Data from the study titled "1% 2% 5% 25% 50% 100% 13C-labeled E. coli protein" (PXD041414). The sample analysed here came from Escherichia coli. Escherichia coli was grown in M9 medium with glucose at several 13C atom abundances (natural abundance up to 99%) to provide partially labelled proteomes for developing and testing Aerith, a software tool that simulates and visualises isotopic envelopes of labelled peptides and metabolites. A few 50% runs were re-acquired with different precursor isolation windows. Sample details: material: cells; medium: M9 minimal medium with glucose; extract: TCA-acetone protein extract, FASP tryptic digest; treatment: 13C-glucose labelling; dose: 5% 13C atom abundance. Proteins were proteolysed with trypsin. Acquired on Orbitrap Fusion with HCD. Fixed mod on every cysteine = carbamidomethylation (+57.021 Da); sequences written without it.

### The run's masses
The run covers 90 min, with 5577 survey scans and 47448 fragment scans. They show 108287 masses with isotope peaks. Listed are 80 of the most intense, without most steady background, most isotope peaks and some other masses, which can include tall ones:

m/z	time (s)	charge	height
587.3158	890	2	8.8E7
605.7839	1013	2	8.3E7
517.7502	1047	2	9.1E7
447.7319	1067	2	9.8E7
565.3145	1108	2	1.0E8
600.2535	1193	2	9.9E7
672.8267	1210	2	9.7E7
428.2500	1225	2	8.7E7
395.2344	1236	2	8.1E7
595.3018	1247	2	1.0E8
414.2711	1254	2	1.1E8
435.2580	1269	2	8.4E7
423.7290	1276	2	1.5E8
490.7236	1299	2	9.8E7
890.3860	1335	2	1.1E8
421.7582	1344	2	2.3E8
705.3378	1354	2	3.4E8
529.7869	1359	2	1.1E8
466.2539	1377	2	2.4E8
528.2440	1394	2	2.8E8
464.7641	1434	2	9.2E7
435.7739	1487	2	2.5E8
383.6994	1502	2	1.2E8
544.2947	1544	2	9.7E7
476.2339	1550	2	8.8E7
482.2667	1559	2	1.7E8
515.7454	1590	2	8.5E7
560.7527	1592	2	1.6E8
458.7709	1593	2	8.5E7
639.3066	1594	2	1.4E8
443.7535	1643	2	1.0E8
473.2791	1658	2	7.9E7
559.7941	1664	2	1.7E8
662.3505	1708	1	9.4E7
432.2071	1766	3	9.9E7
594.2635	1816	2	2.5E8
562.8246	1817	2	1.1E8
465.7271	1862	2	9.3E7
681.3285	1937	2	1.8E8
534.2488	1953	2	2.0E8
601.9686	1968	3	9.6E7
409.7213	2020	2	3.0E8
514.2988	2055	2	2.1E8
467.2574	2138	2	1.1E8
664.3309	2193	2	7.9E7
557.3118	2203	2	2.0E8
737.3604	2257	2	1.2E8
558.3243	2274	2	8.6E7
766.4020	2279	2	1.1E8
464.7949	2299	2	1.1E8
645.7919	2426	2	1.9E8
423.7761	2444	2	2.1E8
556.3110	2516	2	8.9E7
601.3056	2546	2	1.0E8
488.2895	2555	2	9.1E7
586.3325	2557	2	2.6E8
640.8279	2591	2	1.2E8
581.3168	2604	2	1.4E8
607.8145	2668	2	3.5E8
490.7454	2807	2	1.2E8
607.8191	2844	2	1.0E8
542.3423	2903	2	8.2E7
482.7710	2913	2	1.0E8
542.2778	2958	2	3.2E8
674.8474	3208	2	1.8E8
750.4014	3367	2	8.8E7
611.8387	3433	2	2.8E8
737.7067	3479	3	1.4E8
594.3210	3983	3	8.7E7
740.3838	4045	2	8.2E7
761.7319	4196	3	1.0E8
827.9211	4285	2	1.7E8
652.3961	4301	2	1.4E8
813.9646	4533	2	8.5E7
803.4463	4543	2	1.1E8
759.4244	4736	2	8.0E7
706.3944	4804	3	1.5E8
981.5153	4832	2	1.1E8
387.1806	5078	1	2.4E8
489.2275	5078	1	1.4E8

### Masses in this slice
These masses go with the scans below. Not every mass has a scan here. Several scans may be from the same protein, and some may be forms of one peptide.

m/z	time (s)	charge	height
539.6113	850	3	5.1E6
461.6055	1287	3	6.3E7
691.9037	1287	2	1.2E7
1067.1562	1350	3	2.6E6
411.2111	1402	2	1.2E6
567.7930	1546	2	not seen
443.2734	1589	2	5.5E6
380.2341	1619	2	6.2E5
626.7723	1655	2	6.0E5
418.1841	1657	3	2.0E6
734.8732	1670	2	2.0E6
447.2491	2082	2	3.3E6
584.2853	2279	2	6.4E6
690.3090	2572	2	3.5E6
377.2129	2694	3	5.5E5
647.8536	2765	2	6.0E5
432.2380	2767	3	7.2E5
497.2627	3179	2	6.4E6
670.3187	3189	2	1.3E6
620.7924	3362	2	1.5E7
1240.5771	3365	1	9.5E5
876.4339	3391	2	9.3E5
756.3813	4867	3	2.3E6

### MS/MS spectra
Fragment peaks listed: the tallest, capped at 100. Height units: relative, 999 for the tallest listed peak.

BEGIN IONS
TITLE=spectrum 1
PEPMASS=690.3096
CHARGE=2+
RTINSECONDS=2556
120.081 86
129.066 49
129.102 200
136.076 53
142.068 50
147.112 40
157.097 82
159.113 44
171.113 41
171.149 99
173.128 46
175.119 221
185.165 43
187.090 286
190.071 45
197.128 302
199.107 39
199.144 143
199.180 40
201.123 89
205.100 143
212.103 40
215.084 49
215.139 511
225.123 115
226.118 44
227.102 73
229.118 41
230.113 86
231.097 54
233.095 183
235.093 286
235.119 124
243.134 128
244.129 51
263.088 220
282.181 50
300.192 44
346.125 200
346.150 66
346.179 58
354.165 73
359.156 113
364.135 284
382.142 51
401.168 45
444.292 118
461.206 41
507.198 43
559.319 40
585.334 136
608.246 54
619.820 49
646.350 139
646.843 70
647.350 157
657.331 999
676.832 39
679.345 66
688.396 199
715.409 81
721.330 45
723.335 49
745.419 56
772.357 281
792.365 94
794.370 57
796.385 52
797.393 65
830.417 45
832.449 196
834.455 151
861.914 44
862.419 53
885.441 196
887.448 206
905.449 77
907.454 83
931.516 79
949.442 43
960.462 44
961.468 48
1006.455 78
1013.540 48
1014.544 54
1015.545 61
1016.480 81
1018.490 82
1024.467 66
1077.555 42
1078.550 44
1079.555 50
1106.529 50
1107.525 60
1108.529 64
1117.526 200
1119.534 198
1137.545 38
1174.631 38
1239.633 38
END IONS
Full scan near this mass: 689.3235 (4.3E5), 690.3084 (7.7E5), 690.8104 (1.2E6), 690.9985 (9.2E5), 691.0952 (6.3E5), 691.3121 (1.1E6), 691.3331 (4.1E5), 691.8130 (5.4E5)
Peak identities:
175.119: y1
657.331: y6
772.357: y7
885.441: y8
1016.480: y9
1117.526: y10
263.088: b2
364.135: b3
346.125: b3-H2O
235.093: a2
346.179: int. TML
461.206: int. TMLD
Candidates:
1) MMTMLDPANAER, probability 0.99
From: UPF0304 protein YfbU (yfbU, Q8XCV1)
Likely interfering peptide: TEQILALTGCDR/2 at m/z 688.85, with b2 231.097, b3 359.156, y4 507.198, y5 608.246, y6 721.330, y7 792.365, y8 905.449

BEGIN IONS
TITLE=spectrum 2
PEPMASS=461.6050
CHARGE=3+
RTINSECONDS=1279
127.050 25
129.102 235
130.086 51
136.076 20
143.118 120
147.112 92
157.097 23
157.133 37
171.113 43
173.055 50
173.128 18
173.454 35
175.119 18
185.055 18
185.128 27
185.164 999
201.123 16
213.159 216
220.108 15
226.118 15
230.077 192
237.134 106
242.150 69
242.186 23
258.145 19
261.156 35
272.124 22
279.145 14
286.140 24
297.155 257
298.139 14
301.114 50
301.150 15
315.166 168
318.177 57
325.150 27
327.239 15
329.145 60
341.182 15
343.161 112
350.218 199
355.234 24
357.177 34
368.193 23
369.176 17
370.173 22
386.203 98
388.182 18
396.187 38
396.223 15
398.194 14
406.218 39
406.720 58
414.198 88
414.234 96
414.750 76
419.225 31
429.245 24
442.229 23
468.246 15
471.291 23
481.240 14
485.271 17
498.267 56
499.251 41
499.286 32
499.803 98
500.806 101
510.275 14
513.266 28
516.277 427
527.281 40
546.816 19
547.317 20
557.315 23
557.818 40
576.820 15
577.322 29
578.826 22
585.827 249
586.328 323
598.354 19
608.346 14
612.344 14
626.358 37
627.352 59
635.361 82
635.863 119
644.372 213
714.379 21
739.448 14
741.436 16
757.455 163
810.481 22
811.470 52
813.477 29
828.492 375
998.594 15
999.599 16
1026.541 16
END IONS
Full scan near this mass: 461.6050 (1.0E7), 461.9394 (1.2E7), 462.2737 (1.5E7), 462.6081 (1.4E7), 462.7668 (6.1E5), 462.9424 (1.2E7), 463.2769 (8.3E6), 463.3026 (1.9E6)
Peak identities:
147.112: y1
261.156: y2
318.177: y3
419.225: y4
516.277: y5
644.372: y6
757.455: y7
828.492: y8
414.750: y8(2+)
471.291: y9(2+)
998.594: y10
499.803: y10(2+)
557.315: y11(2+)
585.827: y12(2+)
635.361: y13(2+)
213.159: b2
442.229: b5
129.102: y1-H2O
130.086: y1-NH3
301.150: y3-NH3
498.267: y5-H2O
499.251: y5-NH3
810.481: y8-H2O
811.470: y8-NH3
576.820: y12-H2O(2+)
608.346: b7-H2O
185.164: a2
242.186: a3
414.234: a5
143.118: int. GI-CO
157.097: int. VG
157.133: int. IA-CO
171.113: int. GI
173.055: int. GD
185.128: int. IA
230.077: int. GDG
242.150: int. GIA
272.124: int. VGD
286.140: int. DGI
329.145: int. VGDG
343.161: int. GDGI
355.234: int. GIAI
357.177: int. DGIA
370.173: int. PTGN
586.328: y12(2+)+i
635.863: y13(2+)+i
999.599: y10+i
Candidates:
1) IVGDGIAIKPTGNK, probability 0.99
From: PTS system glucose-specific EIIA component (crr, P69783)

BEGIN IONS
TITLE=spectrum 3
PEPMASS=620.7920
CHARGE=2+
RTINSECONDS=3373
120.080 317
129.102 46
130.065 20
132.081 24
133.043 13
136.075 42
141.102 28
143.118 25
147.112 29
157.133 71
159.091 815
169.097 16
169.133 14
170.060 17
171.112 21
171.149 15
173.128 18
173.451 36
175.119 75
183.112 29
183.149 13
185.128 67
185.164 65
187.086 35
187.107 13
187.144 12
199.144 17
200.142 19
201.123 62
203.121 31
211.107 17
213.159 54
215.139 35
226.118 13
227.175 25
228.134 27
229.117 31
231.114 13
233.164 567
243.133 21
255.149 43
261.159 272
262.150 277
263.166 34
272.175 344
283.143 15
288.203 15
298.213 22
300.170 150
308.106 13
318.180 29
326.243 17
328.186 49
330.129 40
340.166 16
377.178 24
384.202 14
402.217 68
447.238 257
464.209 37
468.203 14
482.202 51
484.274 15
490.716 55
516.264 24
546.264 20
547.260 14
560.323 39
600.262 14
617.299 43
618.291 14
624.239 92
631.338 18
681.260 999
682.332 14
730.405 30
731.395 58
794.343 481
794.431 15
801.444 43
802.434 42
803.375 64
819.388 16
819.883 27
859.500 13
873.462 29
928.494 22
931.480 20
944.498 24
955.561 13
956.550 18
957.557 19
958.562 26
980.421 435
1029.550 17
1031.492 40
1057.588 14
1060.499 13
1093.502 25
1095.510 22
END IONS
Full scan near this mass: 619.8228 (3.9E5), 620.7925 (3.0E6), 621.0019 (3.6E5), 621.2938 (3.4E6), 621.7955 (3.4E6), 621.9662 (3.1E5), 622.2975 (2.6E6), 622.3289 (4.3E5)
Peak identities:
175.119: y1
262.150: y2
377.178: y3
464.209: y4
624.239: y5
681.260: y6
794.343: y7
980.421: y8
490.716: y8(2+)
1093.502: y9
547.260: y9(2+)
261.159: b2
447.238: b3
560.323: b4
482.202: y8-NH3(2+)
233.164: a2
143.118: int. IG-CO
171.112: int. IG
272.175: int. LW-CO
300.170: int. LW
120.080: imm. F
133.043: imm. C(cam)
159.091: imm. W
Candidates:
1) FLWIGCSDSR, probability 0.99
From: Carbonic anhydrase 2 (can, P61517)

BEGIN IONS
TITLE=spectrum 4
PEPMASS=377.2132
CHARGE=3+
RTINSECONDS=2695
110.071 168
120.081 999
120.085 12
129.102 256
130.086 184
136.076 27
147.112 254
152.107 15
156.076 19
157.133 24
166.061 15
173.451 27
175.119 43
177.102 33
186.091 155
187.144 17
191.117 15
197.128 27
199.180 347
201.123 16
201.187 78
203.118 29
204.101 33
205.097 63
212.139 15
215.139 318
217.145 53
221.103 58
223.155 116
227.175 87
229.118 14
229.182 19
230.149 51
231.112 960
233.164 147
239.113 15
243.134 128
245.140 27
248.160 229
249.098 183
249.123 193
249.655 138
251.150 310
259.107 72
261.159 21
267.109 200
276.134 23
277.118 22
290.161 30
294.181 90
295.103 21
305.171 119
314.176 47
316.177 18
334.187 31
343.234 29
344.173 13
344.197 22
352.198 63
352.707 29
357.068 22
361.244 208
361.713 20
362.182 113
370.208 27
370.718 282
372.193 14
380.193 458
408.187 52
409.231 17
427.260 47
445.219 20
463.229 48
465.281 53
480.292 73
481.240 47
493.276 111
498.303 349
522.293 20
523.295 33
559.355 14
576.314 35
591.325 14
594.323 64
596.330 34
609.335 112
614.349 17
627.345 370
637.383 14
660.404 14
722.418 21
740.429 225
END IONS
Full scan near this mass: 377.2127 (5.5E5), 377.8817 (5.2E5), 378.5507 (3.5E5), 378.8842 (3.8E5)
Peak identities:
147.112: y1
248.160: y2
361.244: y3
498.303: y4
249.655: y4(2+)
627.345: y5
314.176: y5(2+)
740.429: y6
370.718: y6(2+)
427.260: y7(2+)
277.118: b2
129.102: y1-H2O
130.086: y1-NH3
230.149: y2-H2O
343.234: y3-H2O
480.292: y4-H2O
609.335: y5-H2O
305.171: y5-H2O(2+)
722.418: y6-H2O
361.713: y6-H2O(2+)
259.107: b2-H2O
372.193: b3-H2O
249.123: a2
187.144: int. LT-CO
197.128: int. LT-H2O
199.180: int. IL-CO
215.139: int. LT
223.155: int. HL-CO
227.175: int. IL
233.164: int. FI-CO
239.113: int. EH-CO
243.134: int. LE
249.098: int. EH-H2O
251.150: int. HL
261.159: int. FI
267.109: int. EH
334.187: int. HLT-H2O
352.198: int. HLT
362.182: int. LEH-H2O
380.193: int. LEH
481.240: int. EHLT
493.276: int. ILEH
110.071: imm. H
120.081: imm. F
Candidates:
1) EFILEHLTK, probability 0.99
From: Ribonuclease R (rnr, P21499)

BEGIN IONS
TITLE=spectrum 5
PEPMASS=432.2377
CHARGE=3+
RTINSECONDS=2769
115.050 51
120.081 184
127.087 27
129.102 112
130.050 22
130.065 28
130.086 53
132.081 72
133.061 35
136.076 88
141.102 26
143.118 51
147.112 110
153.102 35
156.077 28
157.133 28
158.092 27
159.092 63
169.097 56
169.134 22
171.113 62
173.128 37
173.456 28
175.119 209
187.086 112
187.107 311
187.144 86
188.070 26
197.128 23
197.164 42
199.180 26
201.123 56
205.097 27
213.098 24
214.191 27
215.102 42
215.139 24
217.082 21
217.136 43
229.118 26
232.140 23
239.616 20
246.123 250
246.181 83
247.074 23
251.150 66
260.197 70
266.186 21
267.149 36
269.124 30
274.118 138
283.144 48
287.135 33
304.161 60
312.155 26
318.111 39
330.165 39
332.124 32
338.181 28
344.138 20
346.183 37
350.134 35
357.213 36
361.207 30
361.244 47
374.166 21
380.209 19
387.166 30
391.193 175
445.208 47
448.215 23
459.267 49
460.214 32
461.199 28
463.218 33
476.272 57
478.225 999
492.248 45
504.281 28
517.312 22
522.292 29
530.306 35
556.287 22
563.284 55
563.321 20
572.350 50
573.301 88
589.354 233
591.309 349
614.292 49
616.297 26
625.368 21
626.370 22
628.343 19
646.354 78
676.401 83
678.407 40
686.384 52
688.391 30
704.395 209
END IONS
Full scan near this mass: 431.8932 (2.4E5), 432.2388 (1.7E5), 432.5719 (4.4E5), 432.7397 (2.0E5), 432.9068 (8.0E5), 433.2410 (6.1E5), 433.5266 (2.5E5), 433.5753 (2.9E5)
Peak identities:
175.119: y1
304.161: y2
391.193: y3
478.225: y4
239.616: y4(2+)
357.213: b3
504.281: b4
591.309: b5
704.395: b6
158.092: y1-NH3
287.135: y2-NH3
374.166: y3-NH3
460.214: y4-H2O
461.199: y4-NH3
573.301: b5-H2O
686.384: b6-H2O
214.191: a2
563.321: a5
676.401: a6
332.124: int. DFS-H2O
350.134: int. DFS
463.218: int. IDFS
120.081: imm. F
Candidates:
1) KIDFSLISSER, probability 0.99
From: Ribonuclease R (rnr, P21499)

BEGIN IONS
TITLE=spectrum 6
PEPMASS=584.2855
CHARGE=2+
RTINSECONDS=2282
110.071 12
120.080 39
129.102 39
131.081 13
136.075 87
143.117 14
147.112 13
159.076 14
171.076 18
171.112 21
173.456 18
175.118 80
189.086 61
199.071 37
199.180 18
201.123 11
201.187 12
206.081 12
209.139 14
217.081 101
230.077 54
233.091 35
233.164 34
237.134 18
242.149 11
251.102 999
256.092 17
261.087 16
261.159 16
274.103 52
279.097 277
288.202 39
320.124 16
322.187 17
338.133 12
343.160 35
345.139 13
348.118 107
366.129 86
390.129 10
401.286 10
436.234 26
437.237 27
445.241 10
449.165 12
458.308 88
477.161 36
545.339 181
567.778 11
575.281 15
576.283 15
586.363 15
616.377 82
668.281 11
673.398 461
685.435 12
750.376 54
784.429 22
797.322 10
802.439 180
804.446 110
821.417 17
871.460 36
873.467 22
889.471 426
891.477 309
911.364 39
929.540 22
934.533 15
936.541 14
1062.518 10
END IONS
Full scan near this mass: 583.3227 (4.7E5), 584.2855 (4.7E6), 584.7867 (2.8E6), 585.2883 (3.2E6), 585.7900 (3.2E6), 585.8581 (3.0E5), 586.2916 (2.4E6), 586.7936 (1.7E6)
Peak identities:
175.118: y1
288.202: y2
401.286: y3
458.308: y4
545.339: y5
616.377: y6
673.398: y7
802.439: y8
889.471: y9
445.241: y9(2+)
279.097: b2
366.129: b3
784.429: y8-H2O
871.460: y9-H2O
436.234: y9-H2O(2+)
261.087: b2-H2O
348.118: b3-H2O
477.161: b4-H2O
251.102: a2
338.133: a3
575.281: precursor-H2O(2+)
131.081: int. AS-CO
143.117: int. GL-CO
159.076: int. AS
171.112: int. GL
189.086: int. SE-CO
199.071: int. SE-H2O
217.081: int. SE
256.092: int. SEG-H2O
274.103: int. SEG
345.139: int. SEGA
136.075: imm. Y
Candidates:
1) DYSEGASGLLR, probability 0.99
From: Z-ring associated protein G (zapG, P0ADW5)

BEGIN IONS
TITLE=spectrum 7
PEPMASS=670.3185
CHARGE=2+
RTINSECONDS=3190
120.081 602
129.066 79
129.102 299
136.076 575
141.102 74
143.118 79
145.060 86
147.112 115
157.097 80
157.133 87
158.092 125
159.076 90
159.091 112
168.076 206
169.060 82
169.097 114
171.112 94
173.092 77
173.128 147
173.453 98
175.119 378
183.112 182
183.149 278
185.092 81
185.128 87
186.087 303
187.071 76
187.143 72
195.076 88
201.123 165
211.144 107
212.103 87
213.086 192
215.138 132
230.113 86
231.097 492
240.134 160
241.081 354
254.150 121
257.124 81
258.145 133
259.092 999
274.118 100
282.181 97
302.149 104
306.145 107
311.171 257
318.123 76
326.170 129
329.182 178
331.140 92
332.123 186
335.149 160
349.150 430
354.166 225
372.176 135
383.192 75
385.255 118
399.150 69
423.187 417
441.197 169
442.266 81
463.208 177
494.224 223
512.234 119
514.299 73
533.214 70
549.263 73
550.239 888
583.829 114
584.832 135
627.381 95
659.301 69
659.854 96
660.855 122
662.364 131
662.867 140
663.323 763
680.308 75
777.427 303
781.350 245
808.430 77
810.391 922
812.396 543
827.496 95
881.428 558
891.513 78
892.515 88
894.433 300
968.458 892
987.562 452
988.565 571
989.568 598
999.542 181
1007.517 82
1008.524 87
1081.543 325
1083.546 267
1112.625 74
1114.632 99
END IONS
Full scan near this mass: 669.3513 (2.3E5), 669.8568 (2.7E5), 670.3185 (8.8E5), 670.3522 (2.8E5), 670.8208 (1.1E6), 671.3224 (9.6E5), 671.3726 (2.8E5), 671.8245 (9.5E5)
Peak identities:
175.119: y1
335.149: y2
463.208: y3
550.239: y4
663.323: y5
810.391: y6
881.428: y7
968.458: y8
1081.543: y9
259.092: b2
372.176: b3
158.092: y1-NH3
318.123: y2-NH3
533.214: y4-NH3
241.081: b2-H2O
354.166: b3-H2O
441.197: b4-H2O
512.234: b5-H2O
659.301: b6-H2O
231.097: a2
306.145: int. SAF
311.171: int. LSQ-H2O
329.182: int. LSQ
120.081: imm. F
Candidates:
1) EELSAFLSQCR, probability 0.99
From: Glyoxylate/hydroxypyruvate reductase A (ghrA, P75913)

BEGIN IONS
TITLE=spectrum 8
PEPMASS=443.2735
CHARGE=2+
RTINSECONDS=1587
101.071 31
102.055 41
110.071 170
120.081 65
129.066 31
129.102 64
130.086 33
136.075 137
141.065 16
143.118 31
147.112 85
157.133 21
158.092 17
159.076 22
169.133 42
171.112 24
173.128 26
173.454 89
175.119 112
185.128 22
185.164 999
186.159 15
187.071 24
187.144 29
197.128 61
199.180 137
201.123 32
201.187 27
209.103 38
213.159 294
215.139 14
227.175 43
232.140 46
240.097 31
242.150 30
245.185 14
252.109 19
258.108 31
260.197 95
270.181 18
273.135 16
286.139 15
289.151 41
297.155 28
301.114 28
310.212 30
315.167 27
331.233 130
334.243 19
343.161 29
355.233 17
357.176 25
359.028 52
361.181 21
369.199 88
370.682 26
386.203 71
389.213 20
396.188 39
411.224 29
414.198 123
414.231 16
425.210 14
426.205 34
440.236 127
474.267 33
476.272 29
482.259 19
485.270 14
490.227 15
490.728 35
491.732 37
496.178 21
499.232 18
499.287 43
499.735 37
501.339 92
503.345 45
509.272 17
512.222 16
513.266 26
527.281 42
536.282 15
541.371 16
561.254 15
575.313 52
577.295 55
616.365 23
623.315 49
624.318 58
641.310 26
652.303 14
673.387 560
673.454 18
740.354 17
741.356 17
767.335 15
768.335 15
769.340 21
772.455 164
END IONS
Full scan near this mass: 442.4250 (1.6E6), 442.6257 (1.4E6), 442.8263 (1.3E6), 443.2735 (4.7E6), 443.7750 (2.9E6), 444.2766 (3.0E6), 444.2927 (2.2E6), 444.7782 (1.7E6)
Against scan 2, this peptide measures about 497.26 Da lighter. Recurring here: that scan's b2 and y1. Moved by the same mass: that scan's y7 to 260.197 (y2 here), y8 to 331.233 (y3 here), y10 to 501.339 (y5 here).
Peak identities:
147.112: y1
260.197: y2
331.233: y3
501.339: y5
616.365: y6
673.387: y7
772.455: y8
213.159: b2
270.181: b3
129.102: y1-H2O
130.086: y1-NH3
185.164: a2
143.118: int. GI-CO
157.133: int. IA-CO
171.112: int. GI
185.128: int. IA
242.150: int. GIA
286.139: int. DGI
343.161: int. GDGI
355.233: int. GIAI
357.176: int. DGIA
Candidates:
1) IVGDGIAIK, probability 0.99
From: PTS system glucose-specific EIIA component (crr, P69783)

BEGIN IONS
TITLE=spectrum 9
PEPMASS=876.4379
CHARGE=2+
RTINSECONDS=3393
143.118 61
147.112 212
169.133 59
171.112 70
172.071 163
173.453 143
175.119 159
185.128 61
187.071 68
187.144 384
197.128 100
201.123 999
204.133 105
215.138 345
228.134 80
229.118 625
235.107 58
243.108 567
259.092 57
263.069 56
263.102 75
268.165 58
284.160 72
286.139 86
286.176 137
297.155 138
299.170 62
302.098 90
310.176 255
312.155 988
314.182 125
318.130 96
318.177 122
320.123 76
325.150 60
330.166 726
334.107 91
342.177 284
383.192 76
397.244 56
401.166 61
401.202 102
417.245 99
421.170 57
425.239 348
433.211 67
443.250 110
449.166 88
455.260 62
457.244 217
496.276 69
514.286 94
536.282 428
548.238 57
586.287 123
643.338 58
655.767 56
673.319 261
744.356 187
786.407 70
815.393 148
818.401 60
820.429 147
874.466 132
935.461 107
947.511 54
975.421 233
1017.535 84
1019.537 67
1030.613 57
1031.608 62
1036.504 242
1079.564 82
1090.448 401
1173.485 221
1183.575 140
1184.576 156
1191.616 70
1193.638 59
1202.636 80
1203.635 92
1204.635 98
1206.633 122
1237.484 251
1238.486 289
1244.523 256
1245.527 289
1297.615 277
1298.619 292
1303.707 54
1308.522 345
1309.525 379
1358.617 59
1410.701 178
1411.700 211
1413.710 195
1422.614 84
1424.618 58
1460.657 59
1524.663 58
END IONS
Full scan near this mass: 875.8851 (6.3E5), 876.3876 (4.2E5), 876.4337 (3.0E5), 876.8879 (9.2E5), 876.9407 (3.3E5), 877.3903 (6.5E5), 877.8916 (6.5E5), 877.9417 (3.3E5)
Peak identities:
175.119: y1
536.282: y4
820.429: y7
935.461: y8
1036.504: y9
1183.575: y10
1297.615: y11
1410.701: y12
172.071: b2
243.108: b3
342.177: b4
455.260: b5
325.150: b4-NH3
314.182: a4
1184.576: y10+i
1298.619: y11+i
1411.700: y12+i
Candidates:
1) GNAVINFTDANVPYTR, probability 0.99
From: UDP-galactopyranose mutase (glf, P37747)

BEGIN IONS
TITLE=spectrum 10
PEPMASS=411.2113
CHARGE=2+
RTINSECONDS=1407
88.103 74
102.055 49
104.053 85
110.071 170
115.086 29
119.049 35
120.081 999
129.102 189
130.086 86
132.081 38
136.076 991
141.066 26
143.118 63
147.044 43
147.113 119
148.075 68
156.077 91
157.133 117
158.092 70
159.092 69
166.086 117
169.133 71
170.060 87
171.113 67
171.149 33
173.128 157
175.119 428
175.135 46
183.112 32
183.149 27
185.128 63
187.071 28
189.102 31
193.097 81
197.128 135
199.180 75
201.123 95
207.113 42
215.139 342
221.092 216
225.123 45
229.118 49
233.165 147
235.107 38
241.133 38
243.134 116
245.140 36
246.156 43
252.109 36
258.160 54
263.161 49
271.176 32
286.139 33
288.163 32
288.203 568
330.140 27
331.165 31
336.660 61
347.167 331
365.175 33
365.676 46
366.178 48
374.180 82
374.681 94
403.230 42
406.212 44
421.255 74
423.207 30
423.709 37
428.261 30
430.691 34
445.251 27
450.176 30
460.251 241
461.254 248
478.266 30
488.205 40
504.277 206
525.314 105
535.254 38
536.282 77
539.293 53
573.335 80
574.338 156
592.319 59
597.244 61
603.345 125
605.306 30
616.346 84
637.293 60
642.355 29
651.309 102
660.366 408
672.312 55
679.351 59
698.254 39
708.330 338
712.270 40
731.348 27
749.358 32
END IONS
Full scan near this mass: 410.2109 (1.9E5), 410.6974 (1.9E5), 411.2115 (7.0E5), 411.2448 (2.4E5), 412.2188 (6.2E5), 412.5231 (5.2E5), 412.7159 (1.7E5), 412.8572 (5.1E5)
Peak identities:
175.119: y1
421.255: y3
536.282: y4
651.309: y5
708.330: y6
171.113: b2
286.139: b3
158.092: y1-NH3
143.118: a2
120.081: imm. F
Candidates:
1) LGDDFVR, probability 0.98
From: Arabinose 5-phosphate isomerase GutQ (gutQ, Q8X4S5)

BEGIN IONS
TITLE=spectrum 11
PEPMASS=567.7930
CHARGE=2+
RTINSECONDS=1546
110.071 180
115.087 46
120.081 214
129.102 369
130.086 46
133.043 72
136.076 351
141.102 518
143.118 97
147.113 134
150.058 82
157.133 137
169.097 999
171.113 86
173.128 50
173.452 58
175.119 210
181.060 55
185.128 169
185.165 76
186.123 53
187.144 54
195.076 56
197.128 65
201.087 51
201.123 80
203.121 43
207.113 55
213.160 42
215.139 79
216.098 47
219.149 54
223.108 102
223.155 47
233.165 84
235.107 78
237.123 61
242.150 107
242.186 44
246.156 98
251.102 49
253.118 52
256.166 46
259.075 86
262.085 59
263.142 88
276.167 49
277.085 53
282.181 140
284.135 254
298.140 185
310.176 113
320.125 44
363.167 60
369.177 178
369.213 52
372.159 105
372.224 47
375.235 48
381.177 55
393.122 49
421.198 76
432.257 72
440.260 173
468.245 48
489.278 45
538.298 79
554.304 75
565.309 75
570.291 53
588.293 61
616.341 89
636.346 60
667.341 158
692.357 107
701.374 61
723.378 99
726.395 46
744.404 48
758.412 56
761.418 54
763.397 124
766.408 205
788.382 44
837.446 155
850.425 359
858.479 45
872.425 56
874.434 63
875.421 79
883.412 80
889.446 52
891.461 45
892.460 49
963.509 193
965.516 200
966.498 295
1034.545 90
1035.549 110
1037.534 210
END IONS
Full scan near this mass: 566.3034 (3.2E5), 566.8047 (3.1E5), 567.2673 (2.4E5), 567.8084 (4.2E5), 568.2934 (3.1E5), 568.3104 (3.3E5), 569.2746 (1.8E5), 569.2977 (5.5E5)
Peak identities:
175.119: y1
375.235: y3
538.298: y4
667.341: y5
766.408: y6
837.446: y7
966.498: y8
1037.534: y9
169.097: b2
298.140: b3
369.177: b4
468.245: b5
141.102: a2
136.076: imm. Y
Candidates:
1) PAEAVEYISR, probability 0.99
From: Glyoxylate/hydroxypyruvate reductase A (ghrA, P75913)

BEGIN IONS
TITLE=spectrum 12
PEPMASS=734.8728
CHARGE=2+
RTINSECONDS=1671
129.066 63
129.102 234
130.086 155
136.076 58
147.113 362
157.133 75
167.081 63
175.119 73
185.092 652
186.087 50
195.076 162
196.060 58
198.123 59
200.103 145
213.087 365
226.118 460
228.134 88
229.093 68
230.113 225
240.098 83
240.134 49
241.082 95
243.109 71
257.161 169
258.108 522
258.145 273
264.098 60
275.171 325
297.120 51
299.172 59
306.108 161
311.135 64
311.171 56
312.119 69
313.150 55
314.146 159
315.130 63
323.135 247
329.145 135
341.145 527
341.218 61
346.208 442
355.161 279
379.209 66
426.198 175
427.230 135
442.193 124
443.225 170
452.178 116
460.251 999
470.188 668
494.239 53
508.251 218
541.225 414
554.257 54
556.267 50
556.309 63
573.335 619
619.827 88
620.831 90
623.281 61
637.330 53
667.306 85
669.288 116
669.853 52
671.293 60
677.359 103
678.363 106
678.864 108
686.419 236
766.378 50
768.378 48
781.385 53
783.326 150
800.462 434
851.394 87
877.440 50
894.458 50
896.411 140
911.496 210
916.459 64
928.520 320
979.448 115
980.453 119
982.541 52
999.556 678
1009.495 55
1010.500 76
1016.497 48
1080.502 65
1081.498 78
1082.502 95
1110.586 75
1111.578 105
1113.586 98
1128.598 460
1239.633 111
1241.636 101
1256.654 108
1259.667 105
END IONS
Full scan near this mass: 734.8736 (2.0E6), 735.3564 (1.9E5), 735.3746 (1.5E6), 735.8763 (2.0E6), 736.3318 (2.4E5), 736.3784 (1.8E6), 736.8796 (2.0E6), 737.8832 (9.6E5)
Peak identities:
147.113: y1
275.171: y2
346.208: y3
460.251: y4
573.335: y5
686.419: y6
800.462: y7
928.520: y8
999.556: y9
1128.598: y10
1256.654: y11
677.359: y12(2+)
213.087: b2
341.145: b3
470.188: b4
541.225: b5
669.288: b6
783.326: b7
896.411: b8
1009.495: b9
129.102: y1-H2O
130.086: y1-NH3
257.161: y2-H2O
258.145: y2-NH3
443.225: y4-NH3
556.309: y5-NH3
911.496: y8-NH3
1110.586: y10-H2O
1111.578: y10-NH3
1239.633: y11-NH3
619.827: y11-H2O(2+)
195.076: b2-H2O
323.135: b3-H2O
452.178: b4-H2O
185.092: a2
313.150: a3
442.193: a4
186.087: int. NA
198.123: int. PQ-CO
200.103: int. AQ
226.118: int. PQ
228.134: int. NI
243.109: int. QN
299.172: int. INA
311.135: int. QEA-H2O
314.146: int. AQN
329.145: int. QEA
341.218: int. NII
355.161: int. PQE
426.198: int. PQEA
427.230: int. AQNI
554.257: int. PQEAQ
Candidates:
1) DPQEAQNIINAQK, probability 0.99
From: UDP-galactopyranose mutase (glf, P37747)
Likely interfering peptide: AADMTGADIEAM[Oxidation]TR/2 at m/z 734.82, with y1 175.119, b3 258.108, y4 494.239, y5 623.281, y7 851.394, y9 979.448, y10 1080.502

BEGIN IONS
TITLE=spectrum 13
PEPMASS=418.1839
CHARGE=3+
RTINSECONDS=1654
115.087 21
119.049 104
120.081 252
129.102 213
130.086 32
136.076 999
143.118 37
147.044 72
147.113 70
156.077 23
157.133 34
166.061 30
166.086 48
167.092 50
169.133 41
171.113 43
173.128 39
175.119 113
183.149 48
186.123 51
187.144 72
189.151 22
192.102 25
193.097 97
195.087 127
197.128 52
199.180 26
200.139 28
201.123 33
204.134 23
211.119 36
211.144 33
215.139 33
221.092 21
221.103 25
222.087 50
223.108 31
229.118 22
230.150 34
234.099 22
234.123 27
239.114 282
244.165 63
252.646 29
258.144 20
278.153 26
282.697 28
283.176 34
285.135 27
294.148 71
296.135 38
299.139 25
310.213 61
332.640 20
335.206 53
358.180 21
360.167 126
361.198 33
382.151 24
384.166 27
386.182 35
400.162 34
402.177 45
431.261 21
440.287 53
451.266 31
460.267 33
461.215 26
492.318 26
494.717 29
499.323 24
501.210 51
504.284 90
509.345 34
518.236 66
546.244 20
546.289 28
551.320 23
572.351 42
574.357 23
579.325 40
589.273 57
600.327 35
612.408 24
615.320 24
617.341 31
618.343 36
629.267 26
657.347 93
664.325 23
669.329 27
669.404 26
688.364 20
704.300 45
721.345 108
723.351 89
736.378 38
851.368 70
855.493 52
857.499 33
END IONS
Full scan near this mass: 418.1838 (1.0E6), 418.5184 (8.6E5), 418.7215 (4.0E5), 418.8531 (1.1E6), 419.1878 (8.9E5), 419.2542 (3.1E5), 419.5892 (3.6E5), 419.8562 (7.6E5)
Peak identities:
166.086: y1
223.108: y2
360.167: y3
461.215: y4
518.236: y5
589.273: y6
704.300: y7
851.368: y8
494.717: y9(2+)
402.177: b3
332.640: b5(2+)
384.166: b3-H2O
296.135: int. GTH
386.182: int. THF
400.162: int. HFD
501.210: int. THFD
120.081: imm. F
136.076: imm. Y
Candidates:
1) YTHFDAGTHGF, probability 0.99
From: UPF0304 protein YfbU (yfbU, Q8XCV1)

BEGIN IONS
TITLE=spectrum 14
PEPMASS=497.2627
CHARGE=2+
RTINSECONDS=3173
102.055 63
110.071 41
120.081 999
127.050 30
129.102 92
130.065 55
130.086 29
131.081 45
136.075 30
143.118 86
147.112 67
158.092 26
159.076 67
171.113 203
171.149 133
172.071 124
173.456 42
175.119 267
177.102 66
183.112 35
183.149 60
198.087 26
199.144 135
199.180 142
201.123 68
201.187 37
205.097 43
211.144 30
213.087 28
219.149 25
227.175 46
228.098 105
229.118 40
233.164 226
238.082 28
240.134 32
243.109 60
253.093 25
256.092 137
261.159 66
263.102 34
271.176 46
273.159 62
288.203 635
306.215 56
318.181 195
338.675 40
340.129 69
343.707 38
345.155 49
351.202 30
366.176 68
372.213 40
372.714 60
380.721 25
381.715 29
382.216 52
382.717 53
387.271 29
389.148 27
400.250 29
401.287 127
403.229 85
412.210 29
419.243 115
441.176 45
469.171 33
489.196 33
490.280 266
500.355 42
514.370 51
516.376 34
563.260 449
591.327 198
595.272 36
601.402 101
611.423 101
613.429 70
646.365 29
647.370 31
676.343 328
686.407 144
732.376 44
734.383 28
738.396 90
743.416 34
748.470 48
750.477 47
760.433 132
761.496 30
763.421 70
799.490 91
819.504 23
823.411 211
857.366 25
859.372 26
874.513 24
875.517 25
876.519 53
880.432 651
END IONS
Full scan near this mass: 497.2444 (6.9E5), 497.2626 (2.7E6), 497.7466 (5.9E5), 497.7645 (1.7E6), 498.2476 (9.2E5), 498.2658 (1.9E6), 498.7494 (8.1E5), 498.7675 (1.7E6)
Peak identities:
175.119: y1
288.203: y2
403.229: y3
563.260: y4
676.343: y5
338.675: y5(2+)
823.411: y6
412.210: y6(2+)
880.432: y7
171.113: b2
318.181: b3
158.092: y1-NH3
271.176: y2-NH3
143.118: a2
177.102: int. GF-CO
201.123: int. DI-CO
205.097: int. GF
229.118: int. DI
233.164: int. FL-CO
261.159: int. FL
389.148: int. LCD
120.081: imm. F
Candidates:
1) IGFLCDIR, probability 0.99
From: UPF0227 protein YcfP (ycfP, P0A8E3)

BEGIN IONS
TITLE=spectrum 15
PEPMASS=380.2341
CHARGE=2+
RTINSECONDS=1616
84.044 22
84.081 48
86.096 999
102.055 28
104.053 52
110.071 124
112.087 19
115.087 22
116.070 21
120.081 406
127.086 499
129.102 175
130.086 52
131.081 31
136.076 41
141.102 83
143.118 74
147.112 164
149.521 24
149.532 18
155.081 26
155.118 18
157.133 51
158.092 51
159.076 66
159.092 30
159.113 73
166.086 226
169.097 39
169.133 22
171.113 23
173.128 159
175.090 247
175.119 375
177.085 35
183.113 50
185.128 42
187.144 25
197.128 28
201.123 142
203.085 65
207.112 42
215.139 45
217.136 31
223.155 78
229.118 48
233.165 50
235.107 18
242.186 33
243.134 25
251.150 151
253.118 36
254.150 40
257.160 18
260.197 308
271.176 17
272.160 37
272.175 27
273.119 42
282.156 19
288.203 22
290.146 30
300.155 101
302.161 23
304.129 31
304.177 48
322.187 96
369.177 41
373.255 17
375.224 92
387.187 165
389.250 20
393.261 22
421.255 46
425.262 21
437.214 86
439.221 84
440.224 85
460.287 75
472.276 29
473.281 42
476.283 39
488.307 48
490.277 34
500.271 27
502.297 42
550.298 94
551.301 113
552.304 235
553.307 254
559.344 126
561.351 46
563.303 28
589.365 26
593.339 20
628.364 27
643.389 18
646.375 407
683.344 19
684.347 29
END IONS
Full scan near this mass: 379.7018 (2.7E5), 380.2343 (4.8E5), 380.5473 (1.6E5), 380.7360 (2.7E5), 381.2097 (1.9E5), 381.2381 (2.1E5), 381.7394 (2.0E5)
Peak identities:
147.112: y1
260.197: y2
375.224: y3
488.307: y4
559.344: y5
201.123: b2
272.160: b3
500.271: b5
129.102: y1-H2O
130.086: y1-NH3
242.186: y2-H2O
183.113: b2-H2O
254.150: b3-H2O
173.128: a2
472.276: a5
300.155: int. ALD
84.081: imm. K-NH3
86.096: imm. L/I
Candidates:
1) TVALDIK, probability 0.99
From: N-acetylmuramoyl-L-alanine amidase AmiB (amiB, P26365)

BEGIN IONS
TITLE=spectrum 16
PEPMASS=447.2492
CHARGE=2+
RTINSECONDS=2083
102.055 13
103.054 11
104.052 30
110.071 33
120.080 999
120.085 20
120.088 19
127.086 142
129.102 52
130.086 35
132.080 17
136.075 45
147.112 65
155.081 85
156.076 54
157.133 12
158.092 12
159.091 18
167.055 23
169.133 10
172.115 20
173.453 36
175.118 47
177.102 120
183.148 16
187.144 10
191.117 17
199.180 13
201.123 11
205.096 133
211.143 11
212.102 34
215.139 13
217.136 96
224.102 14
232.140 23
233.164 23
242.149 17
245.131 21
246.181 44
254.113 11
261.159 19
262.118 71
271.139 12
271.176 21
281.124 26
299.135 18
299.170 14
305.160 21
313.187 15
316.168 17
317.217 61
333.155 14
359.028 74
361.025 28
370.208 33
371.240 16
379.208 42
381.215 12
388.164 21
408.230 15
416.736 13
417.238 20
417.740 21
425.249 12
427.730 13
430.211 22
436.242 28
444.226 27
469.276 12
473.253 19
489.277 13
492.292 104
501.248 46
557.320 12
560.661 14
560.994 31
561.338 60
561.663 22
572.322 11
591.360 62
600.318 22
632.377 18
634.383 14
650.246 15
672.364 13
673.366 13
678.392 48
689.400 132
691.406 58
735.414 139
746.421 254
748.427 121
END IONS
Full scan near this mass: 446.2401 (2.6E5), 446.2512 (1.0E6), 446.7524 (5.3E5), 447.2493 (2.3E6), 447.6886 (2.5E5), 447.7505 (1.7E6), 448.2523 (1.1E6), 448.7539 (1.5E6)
Peak identities:
147.112: y1
246.181: y2
317.217: y3
561.338: y5
632.377: y6
689.400: y7
746.421: y8
205.096: b2
262.118: b3
333.155: b4
129.102: y1-H2O
130.086: y1-NH3
177.102: a2
305.160: a4
217.136: int. LM-CO
242.149: int. GAL
245.131: int. LM
299.170: int. GGAL
316.168: int. ALM
104.052: imm. M
120.080: imm. F
Candidates:
1) FGGALMAVK, probability 0.99
From: USG-1 protein (usg, P08390)

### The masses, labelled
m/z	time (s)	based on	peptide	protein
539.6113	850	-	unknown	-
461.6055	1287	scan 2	IVGDGIAIKPTGNK	crr
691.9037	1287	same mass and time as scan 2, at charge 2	IVGDGIAIKPTGNK	crr
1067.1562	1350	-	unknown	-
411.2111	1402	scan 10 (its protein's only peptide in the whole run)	LGDDFVR	gutQ (rests on one peptide)
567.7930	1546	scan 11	PAEAVEYISR	ghrA
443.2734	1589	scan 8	IVGDGIAIK	crr
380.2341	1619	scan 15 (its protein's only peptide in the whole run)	TVALDIK	amiB (rests on one peptide)
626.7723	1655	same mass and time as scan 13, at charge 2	YTHFDAGTHGF	yfbU
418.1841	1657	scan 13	YTHFDAGTHGF	yfbU
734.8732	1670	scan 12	DPQEAQNIINAQK	glf
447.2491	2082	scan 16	FGGALMAVK	usg
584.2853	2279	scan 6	DYSEGASGLLR	zapG
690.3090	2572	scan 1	MMTMLDPANAER	yfbU
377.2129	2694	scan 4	EFILEHLTK	rnr
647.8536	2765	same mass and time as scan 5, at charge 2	KIDFSLISSER	rnr
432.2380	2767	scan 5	KIDFSLISSER	rnr
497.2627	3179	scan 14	IGFLCDIR	ycfP
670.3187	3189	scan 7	EELSAFLSQCR	ghrA
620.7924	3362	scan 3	FLWIGCSDSR	can
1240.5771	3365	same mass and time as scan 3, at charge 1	FLWIGCSDSR	can
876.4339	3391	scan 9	GNAVINFTDANVPYTR	glf
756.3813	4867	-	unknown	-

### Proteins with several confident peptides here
- Scans 1 and 13: 2 peptides of UPF0304 protein YfbU (yfbU, Q8XCV1). These scans cover residues 17-28 and 117-127 of its 164 residues.
- Scans 2 and 8: 2 peptides of PTS system glucose-specific EIIA component (crr, P69783). These scans cover residues 46-59 of its 169 residues.
- Scans 4 and 5: 2 peptides of Ribonuclease R (rnr, P21499). These scans cover residues 22-30 and 719-729 of its 813 residues.
- Scans 7 and 11: 2 peptides of Glyoxylate/hydroxypyruvate reductase A (ghrA, P75913). These scans cover residues 182-192 and 282-291 of its 312 residues.
- Scans 9 and 12: 2 peptides of UDP-galactopyranose mutase (glf, P37747). These scans cover residues 108-120 and 263-278 of its 367 residues.